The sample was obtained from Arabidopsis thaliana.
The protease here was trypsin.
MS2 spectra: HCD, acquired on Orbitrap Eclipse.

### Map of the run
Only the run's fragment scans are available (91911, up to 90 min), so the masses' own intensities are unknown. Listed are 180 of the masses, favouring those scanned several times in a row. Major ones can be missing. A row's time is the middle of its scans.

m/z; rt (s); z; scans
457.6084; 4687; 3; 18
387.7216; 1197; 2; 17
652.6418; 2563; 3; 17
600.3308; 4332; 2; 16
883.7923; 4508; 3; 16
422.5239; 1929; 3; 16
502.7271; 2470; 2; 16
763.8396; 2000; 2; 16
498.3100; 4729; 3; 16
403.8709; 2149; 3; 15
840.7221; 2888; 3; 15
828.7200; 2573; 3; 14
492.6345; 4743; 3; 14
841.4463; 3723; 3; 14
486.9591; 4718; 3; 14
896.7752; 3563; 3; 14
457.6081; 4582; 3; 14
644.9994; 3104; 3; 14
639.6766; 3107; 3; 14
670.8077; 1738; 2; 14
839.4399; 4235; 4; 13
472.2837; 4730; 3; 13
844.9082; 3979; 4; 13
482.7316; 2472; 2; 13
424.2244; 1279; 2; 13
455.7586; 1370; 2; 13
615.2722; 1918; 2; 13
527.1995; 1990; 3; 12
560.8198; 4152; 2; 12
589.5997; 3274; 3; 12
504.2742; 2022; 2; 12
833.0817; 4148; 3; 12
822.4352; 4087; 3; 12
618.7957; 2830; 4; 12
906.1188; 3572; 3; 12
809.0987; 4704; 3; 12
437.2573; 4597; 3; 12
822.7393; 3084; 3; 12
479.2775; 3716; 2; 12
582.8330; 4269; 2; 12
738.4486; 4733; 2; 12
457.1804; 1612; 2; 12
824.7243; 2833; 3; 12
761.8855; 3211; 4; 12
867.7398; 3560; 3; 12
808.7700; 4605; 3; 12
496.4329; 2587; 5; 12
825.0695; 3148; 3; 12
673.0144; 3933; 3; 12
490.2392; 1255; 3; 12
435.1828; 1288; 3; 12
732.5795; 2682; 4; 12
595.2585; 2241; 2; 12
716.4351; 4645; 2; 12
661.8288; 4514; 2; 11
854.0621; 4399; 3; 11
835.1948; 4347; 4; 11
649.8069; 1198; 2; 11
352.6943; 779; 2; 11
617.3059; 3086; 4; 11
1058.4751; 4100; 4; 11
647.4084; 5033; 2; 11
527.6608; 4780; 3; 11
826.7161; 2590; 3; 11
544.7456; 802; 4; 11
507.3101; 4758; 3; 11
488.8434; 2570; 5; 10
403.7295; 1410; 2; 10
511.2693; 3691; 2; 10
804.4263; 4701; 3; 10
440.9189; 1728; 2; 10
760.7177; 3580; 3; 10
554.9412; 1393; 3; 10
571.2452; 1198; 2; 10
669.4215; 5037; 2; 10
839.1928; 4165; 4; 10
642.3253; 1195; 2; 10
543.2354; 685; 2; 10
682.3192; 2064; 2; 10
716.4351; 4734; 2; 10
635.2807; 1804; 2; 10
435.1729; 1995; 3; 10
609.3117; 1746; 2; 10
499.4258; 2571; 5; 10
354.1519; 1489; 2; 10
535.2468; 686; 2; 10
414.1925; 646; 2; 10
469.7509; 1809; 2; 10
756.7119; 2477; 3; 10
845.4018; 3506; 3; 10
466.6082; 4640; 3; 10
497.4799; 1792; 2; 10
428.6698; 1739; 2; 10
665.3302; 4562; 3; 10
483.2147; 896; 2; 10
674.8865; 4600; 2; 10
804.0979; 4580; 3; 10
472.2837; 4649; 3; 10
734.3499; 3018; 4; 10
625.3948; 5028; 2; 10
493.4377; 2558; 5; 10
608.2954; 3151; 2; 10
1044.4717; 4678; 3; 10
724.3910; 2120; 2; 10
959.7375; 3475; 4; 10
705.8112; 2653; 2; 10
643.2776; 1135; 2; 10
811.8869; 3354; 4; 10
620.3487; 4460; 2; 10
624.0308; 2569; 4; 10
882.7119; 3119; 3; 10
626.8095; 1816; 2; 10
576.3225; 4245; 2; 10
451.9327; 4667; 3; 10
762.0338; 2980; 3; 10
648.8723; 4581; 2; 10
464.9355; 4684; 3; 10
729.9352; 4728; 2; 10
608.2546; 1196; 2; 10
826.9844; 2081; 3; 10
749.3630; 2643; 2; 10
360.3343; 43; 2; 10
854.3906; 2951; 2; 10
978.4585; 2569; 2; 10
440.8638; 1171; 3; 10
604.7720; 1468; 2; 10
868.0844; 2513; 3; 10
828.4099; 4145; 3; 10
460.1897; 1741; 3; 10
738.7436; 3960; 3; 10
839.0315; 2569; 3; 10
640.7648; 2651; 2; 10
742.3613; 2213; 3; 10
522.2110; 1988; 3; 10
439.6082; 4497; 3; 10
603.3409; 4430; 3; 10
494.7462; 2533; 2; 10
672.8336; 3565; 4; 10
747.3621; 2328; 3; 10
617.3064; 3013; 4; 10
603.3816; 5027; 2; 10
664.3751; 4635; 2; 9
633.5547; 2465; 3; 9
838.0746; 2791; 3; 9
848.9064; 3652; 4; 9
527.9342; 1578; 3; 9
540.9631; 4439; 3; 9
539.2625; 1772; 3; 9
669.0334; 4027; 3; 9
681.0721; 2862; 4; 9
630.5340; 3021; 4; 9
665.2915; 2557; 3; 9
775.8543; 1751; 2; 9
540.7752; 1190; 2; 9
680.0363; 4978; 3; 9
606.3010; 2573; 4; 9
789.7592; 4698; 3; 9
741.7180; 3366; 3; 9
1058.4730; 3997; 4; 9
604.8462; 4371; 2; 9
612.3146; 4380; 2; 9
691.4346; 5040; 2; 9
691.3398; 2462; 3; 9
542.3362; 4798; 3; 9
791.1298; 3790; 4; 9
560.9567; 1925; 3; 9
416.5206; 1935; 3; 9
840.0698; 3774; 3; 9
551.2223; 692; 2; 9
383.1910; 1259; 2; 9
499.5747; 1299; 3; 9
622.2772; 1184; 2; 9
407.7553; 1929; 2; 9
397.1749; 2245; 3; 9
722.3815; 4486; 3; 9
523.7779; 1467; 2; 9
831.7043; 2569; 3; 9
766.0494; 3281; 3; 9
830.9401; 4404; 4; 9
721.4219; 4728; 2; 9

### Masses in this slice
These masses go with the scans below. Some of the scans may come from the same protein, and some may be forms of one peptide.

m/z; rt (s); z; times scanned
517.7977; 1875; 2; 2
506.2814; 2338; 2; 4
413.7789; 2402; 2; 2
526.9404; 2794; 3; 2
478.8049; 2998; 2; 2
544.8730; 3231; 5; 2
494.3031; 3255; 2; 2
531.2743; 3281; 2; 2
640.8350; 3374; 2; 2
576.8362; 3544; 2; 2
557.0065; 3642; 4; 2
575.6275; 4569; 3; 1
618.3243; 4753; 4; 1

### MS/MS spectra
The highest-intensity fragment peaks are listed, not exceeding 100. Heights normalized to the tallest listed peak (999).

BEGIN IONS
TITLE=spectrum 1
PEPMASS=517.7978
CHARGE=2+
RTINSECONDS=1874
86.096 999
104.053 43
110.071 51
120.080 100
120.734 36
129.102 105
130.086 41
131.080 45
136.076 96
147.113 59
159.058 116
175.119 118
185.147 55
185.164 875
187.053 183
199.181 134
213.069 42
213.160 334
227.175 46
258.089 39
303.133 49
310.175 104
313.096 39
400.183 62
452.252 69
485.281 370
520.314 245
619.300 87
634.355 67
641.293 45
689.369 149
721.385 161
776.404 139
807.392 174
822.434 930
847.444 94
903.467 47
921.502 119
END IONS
ID: IVTSNPLYK - 0.99
Identified fragments: y_1 (147.113), y_2 (310.175), y_4 (520.314), y_5 (634.355), y_6 (721.385), y_7 (822.434), y_8 (921.502), b_2 (213.160), y_1-H2O (129.102), y_1-NH3 (130.086), y_8-H2O²⁺ (452.252), a_2 (185.164), int(TSNP) (400.183), imm(L/I) (86.096), imm(Y) (136.076)

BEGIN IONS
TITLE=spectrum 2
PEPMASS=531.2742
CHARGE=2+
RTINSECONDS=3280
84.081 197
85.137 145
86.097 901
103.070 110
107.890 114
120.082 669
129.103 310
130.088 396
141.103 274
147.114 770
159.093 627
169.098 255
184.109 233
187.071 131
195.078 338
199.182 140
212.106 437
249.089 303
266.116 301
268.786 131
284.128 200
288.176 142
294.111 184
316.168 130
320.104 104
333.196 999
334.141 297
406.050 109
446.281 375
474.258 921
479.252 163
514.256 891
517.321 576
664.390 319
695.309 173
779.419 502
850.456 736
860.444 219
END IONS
ID: NPADFALWK - 0.99
Identified fragments: y_1 (147.114), y_2 (333.196), y_3 (446.281), y_4 (517.321), y_5 (664.390), y_6 (779.419), y_7 (850.456), y_8²⁺ (474.258), b_2 (212.106), y_1-H2O (129.103), y_1-NH3 (130.088), y_2-NH3 (316.168), b_2-NH3 (195.078), b_3-NH3 (266.116), a_2 (184.109), int(PA-CO) (141.103), int(PA) (169.098), int(PAD) (284.128), int(ADF) (334.141), imm(K-NH3) (84.081), imm(L/I) (86.097), imm(F) (120.082), imm(W) (159.093)

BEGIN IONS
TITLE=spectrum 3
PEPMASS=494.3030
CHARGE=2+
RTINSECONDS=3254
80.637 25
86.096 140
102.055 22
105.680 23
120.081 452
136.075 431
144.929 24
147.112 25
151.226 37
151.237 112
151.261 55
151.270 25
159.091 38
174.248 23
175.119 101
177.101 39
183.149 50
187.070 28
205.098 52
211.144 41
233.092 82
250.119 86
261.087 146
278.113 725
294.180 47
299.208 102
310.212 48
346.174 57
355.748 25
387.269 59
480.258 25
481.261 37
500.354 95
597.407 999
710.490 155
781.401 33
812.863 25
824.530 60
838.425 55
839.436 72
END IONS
ID: YNIPIVIR - 0.99
Identified fragments: y_1 (175.119), y_3 (387.269), y_4 (500.354), y_5 (597.407), y_5²⁺ (299.208), y_6 (710.490), y_6²⁺ (355.748), y_7 (824.530), b_2 (278.113), b_2-NH3 (261.087), a_2 (250.119), int(IP-CO) (183.149), int(IP) (211.144), int(PIV) (310.212), imm(L/I) (86.096), imm(Y) (136.075)

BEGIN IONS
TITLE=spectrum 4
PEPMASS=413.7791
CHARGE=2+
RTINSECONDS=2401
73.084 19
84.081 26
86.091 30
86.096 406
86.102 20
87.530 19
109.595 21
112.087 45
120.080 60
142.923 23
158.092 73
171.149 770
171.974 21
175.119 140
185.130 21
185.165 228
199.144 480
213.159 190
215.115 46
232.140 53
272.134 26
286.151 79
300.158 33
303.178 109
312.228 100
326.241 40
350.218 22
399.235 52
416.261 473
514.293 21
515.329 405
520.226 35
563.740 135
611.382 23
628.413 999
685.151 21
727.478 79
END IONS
ID: VVILNLR - 0.45 or VVLLNIR - 0.45
Identified fragments, taking the likeliest candidate: y_1 (175.119), y_4 (515.329), y_5 (628.413), y_6 (727.478), b_2 (199.144), b_3 (312.228), y_1-NH3 (158.092), y_5-NH3 (611.382), a_2 (171.149), int(VI-CO) (185.165), int(VI) (213.159), int(VIL) (326.241), imm(L/I) (86.096), imm(R-NH3) (112.087)

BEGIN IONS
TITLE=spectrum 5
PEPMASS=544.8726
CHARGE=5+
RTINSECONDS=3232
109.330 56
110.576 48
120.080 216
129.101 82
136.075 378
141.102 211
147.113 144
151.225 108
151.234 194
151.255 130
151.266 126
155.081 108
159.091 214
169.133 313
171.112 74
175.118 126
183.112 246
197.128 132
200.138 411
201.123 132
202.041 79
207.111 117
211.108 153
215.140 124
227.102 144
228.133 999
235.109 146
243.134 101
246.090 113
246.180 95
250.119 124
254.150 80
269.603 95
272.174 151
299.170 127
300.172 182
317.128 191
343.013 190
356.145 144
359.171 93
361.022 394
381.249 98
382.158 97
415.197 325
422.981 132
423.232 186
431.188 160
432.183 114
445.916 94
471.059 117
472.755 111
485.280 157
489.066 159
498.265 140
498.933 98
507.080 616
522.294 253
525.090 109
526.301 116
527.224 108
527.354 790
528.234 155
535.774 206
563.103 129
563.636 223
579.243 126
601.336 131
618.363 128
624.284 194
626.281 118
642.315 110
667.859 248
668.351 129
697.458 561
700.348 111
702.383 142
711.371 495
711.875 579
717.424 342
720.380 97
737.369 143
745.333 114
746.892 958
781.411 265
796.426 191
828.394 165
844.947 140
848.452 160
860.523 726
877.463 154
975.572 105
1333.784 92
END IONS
ID: LWDINMDSGPVASYQVHEHLRPR - 0.99
Identified fragments: y_1 (175.118), y_2 (272.174), y_7²⁺ (472.755), y_8²⁺ (522.294), y_10²⁺ (667.859), y_11²⁺ (711.371), y_12²⁺ (746.892), y_12³⁺ (498.265), y_13²⁺ (796.426), y_14²⁺ (844.947), y_14³⁺ (563.636), b_2 (300.172), b_3 (415.197), b_5 (642.315), int(GPV) (254.150), imm(Y) (136.075), imm(W) (159.091), y_11²⁺ iso1 (711.875)

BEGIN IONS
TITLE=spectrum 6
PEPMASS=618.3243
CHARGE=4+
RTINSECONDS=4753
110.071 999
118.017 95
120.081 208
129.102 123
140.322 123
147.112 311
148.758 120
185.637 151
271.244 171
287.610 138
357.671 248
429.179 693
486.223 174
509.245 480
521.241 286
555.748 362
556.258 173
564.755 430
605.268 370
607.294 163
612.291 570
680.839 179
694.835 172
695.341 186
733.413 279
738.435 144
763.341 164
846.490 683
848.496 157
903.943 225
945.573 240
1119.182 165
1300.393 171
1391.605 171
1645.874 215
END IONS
ID: REDGFHDLASLFHVISLGDTIK - 0.90
Identified fragments: y_1 (147.112), y_7 (733.413), y_8 (846.490), y_9 (945.573), b_5 (605.268), b_7²⁺ (429.179), b_9²⁺ (521.241), b_10²⁺ (564.755), b_12²⁺ (694.835), b_13³⁺ (509.245), y_1-H2O (129.102), b_10-H2O²⁺ (555.748), b_11-H2O²⁺ (612.291), b_16-H2O²⁺ (903.943), imm(H) (110.071), imm(F) (120.081), b_12²⁺ iso1 (695.341)

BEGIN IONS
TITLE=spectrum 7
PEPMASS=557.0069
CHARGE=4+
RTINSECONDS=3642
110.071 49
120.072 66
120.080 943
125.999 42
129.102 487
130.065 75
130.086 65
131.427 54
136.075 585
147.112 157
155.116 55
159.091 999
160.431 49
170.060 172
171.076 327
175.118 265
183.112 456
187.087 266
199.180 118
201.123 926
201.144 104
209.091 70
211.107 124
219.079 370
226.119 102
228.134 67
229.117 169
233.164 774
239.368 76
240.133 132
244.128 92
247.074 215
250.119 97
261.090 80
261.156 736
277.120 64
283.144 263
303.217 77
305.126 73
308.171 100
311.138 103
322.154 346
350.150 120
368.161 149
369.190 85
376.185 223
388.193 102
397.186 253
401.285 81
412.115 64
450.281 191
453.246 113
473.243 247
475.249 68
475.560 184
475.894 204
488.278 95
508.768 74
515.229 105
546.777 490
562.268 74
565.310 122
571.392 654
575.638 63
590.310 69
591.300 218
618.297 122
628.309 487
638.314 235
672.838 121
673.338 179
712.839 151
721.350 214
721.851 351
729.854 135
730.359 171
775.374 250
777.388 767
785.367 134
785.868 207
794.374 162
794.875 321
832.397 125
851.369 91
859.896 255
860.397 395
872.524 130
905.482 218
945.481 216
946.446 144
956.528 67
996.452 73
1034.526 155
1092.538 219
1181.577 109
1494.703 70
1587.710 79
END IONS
ID: FIDMMENYFEKPDDFKR - 0.99
Identified fragments: y_1 (175.118), y_2 (303.217), y_3 (450.281), y_4 (565.310), y_6 (777.388), y_7 (905.482), y_7²⁺ (453.246), y_8 (1034.526), y_9²⁺ (591.300), y_10²⁺ (672.838), y_11²⁺ (729.854), y_12²⁺ (794.374), y_13²⁺ (859.896), b_2 (261.156), b_3 (376.185), y_12-H2O²⁺ (785.367), y_12-NH3²⁺ (785.868), a_2 (233.164), imm(F) (120.080), imm(Y) (136.075), y_10²⁺ iso1 (673.338), y_11²⁺ iso1 (730.359), y_13²⁺ iso1 (860.397)

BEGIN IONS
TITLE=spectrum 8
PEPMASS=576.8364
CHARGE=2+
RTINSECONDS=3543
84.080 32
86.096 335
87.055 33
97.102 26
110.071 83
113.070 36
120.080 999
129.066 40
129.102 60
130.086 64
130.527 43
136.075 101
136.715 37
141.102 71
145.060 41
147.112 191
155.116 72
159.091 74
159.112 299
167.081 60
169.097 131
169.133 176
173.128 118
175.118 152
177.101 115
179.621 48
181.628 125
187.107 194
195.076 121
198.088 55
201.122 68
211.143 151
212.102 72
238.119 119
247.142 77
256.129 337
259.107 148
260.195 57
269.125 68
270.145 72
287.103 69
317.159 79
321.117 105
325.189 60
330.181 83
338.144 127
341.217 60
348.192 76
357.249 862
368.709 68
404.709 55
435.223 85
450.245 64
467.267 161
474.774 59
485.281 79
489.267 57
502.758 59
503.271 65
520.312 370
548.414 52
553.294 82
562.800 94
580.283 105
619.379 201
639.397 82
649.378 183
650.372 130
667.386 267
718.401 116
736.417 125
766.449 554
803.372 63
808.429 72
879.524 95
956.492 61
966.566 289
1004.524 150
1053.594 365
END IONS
ID: VSSLFVYPIK - 0.99
Identified fragments: y_1 (147.112), y_2 (260.195), y_3 (357.249), y_4 (520.312), y_5 (619.379), y_6 (766.449), y_7 (879.524), y_8 (966.566), y_9 (1053.594), b_2 (187.107), y_1-H2O (129.102), y_1-NH3 (130.086), y_8-H2O²⁺ (474.774), b_2-H2O (169.097), b_3-H2O (256.129), a_2 (159.112), int(SL-CO) (173.128), int(SL) (201.122), int(PI) (211.143), int(FV) (247.142), int(SLF-H2O) (330.181), int(SLF) (348.192), int(SSLF) (435.223), imm(K-NH3) (84.080), imm(L/I) (86.096), imm(F) (120.080), imm(Y) (136.075)

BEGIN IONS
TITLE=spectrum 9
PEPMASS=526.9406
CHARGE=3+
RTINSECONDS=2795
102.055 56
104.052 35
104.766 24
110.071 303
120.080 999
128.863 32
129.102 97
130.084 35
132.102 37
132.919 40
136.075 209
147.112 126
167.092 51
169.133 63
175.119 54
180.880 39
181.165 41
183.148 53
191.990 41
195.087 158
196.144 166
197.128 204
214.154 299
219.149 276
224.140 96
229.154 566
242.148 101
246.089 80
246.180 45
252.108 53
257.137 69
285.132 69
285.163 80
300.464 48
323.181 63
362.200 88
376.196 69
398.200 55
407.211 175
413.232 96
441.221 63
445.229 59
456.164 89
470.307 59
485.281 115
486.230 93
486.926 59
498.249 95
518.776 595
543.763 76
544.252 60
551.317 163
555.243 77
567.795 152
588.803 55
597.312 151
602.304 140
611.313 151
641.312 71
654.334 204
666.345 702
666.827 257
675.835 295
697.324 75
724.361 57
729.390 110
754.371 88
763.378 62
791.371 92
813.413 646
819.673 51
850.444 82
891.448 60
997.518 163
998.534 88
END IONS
ID: FVGHGVGPVFHSEPL - 0.99
Identified fragments: y_1 (132.102), y_2 (229.154), y_4 (445.229), y_13²⁺ (666.827), b_4 (441.221), b_5 (498.249), b_6 (597.312), b_7 (654.334), b_8²⁺ (376.196), b_9 (850.444), b_10 (997.518), b_11²⁺ (567.795), b_12²⁺ (611.313), b_13²⁺ (675.835), b_14²⁺ (724.361), b_12-H2O²⁺ (602.304), a_2 (219.149), int(GHG) (252.108), int(PVFHSE) (697.324), imm(E) (102.055), imm(H) (110.071), imm(F) (120.080)

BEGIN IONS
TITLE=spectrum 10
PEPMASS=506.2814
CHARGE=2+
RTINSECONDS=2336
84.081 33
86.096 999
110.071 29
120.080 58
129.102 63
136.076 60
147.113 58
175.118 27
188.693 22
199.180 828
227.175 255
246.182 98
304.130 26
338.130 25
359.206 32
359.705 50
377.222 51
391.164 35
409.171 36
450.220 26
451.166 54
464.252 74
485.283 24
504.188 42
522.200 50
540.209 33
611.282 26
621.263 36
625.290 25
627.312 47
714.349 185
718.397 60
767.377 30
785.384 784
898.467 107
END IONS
ID: LLASYSMVK - 0.99
Identified fragments: y_1 (147.113), y_2 (246.182), y_3 (377.222), y_4 (464.252), y_5 (627.312), y_6 (714.349), y_7 (785.384), y_8 (898.467), b_2 (227.175), y_1-H2O (129.102), y_7-H2O (767.377), a_2 (199.180), int(ASYS) (409.171), imm(K-NH3) (84.081), imm(L/I) (86.096), imm(Y) (136.076)

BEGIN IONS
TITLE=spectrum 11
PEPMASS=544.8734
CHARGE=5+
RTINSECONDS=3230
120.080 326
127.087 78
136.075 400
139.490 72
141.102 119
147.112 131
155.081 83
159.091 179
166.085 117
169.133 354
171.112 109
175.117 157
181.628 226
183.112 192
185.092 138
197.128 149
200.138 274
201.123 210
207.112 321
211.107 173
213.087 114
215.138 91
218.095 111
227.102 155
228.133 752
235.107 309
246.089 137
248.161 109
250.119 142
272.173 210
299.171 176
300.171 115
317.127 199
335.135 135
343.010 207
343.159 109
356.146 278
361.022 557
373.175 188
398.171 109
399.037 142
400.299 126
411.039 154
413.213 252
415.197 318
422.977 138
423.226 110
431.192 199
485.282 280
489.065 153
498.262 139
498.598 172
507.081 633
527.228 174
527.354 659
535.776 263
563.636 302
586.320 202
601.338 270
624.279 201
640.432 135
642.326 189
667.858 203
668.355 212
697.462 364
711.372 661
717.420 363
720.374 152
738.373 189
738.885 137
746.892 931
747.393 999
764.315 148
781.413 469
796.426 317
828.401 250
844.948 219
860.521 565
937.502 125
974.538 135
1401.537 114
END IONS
Same precursor as scan 5 and at about the same time. Recurring here: that scan's y_2, y_10²⁺, y_11²⁺, y_12²⁺, y_12³⁺, y_13²⁺, y_14²⁺ and y_14³⁺.
ID: LWDINMDSGPVASYQVHEHLRPR - 0.99
Identified fragments: y_1 (175.117), y_2 (272.173), y_9²⁺ (586.320), y_10²⁺ (667.858), y_11²⁺ (711.372), y_12²⁺ (746.892), y_12³⁺ (498.262), y_13²⁺ (796.426), y_14²⁺ (844.948), y_14³⁺ (563.636), b_2 (300.171), b_3 (415.197), b_5 (642.326), y_12-NH3²⁺ (738.373), int(DIN) (343.159), imm(Y) (136.075), imm(W) (159.091), y_12³⁺ iso1 (498.598), y_10²⁺ iso1 (668.355), y_12²⁺ iso1 (747.393)

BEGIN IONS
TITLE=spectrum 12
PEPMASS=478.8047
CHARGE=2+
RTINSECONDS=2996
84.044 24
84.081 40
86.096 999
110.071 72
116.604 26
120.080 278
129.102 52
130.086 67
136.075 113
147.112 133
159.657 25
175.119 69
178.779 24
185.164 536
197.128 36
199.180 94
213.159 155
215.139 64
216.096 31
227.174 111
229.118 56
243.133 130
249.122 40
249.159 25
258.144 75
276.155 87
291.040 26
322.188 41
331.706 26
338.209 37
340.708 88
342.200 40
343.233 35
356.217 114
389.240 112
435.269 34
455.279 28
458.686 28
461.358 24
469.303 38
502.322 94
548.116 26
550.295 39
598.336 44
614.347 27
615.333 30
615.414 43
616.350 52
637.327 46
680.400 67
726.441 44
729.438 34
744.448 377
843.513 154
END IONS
ID: IVEILLEK - 0.99
Identified fragments: y_1 (147.112), y_2 (276.155), y_3 (389.240), y_4 (502.322), y_5 (615.414), y_6 (744.448), y_7 (843.513), b_2 (213.159), b_3 (342.200), b_4 (455.279), y_1-H2O (129.102), y_1-NH3 (130.086), y_2-H2O (258.144), y_6-H2O (726.441), a_2 (185.164), int(IL-CO) (199.180), int(EI-CO) (215.139), int(IL) (227.174), int(VE) (229.118), int(EI) (243.133), int(EIL-H2O) (338.209), int(EIL) (356.217), int(EILL) (469.303), imm(E-H2O) (84.044), imm(K-NH3) (84.081), imm(L/I) (86.096)

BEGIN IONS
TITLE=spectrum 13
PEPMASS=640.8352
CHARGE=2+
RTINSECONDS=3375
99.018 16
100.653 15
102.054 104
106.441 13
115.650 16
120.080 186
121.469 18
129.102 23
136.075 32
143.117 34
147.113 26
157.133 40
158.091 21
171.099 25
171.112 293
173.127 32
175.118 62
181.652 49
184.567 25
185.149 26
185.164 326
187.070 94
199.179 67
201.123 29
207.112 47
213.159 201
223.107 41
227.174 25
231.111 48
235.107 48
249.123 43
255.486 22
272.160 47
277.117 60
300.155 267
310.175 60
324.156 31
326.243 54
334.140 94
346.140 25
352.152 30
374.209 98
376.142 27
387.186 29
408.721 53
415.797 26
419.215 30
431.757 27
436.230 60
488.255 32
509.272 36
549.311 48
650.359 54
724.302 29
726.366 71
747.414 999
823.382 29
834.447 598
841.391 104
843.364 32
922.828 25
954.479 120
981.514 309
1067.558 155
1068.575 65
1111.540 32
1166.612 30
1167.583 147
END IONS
ID: LGEFSPTINFR - 0.99
Identified fragments: y_1 (175.118), y_3 (436.230), y_4 (549.311), y_5 (650.359), y_6 (747.414), y_6²⁺ (374.209), y_7 (834.447), y_8 (981.514), y_10 (1167.583), b_2 (171.112), b_3 (300.155), y_1-NH3 (158.091), y_7-H2O²⁺ (408.721), a_2 (143.117), a_3 (272.160), int(GE) (187.070), int(FS-CO) (207.112), int(FS) (235.107), int(EF-CO) (249.123), int(EF) (277.117), int(GEF) (334.140), imm(E) (102.054), imm(F) (120.080)

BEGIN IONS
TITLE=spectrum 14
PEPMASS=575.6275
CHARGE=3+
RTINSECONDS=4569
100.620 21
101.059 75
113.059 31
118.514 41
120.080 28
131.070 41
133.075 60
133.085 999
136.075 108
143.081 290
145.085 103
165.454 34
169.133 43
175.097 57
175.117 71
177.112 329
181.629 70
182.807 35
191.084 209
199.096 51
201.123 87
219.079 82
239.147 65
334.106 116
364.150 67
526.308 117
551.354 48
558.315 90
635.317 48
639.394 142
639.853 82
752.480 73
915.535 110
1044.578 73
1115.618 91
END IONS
ID: SMDLYAEYILHTLR - 0.99
Identified fragments: y_1 (175.117), y_4 (526.308), y_5 (639.394), y_6 (752.480), y_7 (915.535), y_8 (1044.578), y_9 (1115.618), y_9²⁺ (558.315), y_10²⁺ (639.853), b_2 (219.079), b_3 (334.106), a_2 (191.084), int(YAE) (364.150), imm(Y) (136.075)

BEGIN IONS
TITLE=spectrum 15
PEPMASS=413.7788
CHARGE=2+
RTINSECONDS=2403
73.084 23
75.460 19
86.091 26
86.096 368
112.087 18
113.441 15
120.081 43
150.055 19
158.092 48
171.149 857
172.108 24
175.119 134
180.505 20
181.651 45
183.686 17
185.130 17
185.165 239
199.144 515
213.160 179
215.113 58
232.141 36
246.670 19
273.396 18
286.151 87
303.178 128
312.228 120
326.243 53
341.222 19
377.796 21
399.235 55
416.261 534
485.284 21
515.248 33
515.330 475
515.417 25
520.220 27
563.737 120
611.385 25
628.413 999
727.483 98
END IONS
ID: VVILNLR - 0.45 or VVLLNIR - 0.45
Identified fragments, taking the likeliest candidate: y_1 (175.119), y_4 (515.330), y_5 (628.413), y_6 (727.483), b_2 (199.144), b_3 (312.228), y_1-NH3 (158.092), y_5-NH3 (611.385), a_2 (171.149), int(VI-CO) (185.165), int(VI) (213.160), int(VIL) (326.243), imm(L/I) (86.096), imm(R-NH3) (112.087)

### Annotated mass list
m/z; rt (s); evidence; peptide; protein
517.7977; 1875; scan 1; IVTSNPLYK; SLP2
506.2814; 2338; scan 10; LLASYSMVK; IGMT5 (or a close relative)
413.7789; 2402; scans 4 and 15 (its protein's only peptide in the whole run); VVILNLR (I or L uncertain); Leucine-rich repeat protein kinase family protein (A0A1P8BBQ5) (rests on one peptide)
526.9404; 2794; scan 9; FVGHGVGPVFHSEPL; MAP1B
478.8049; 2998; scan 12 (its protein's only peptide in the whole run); IVEILLEK; FTSH8 (rests on one peptide)
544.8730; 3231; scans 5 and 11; LWDINMDSGPVASYQVHEHLRPR; PP2AB2
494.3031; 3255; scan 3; YNIPIVIR; AKHSDH2
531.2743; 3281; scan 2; NPADFALWK; At5g38830
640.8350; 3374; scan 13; LGEFSPTINFR; rps19
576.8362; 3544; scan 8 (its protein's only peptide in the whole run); VSSLFVYPIK; hypothetical protein (A0A7G2DWT3) (rests on one peptide)
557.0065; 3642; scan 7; FIDMMENYFEKPDDFKR; 2-oxoglutarate (2OG) and Fe(II)-dependent oxygenase superfamily protein (A0A5S9YC64)
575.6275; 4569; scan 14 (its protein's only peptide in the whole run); SMDLYAEYILHTLR; PPA5 (or a close relative) (rests on one peptide)
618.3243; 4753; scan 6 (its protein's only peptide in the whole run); REDGFHDLASLFHVISLGDTIK; ISPE (rests on one peptide)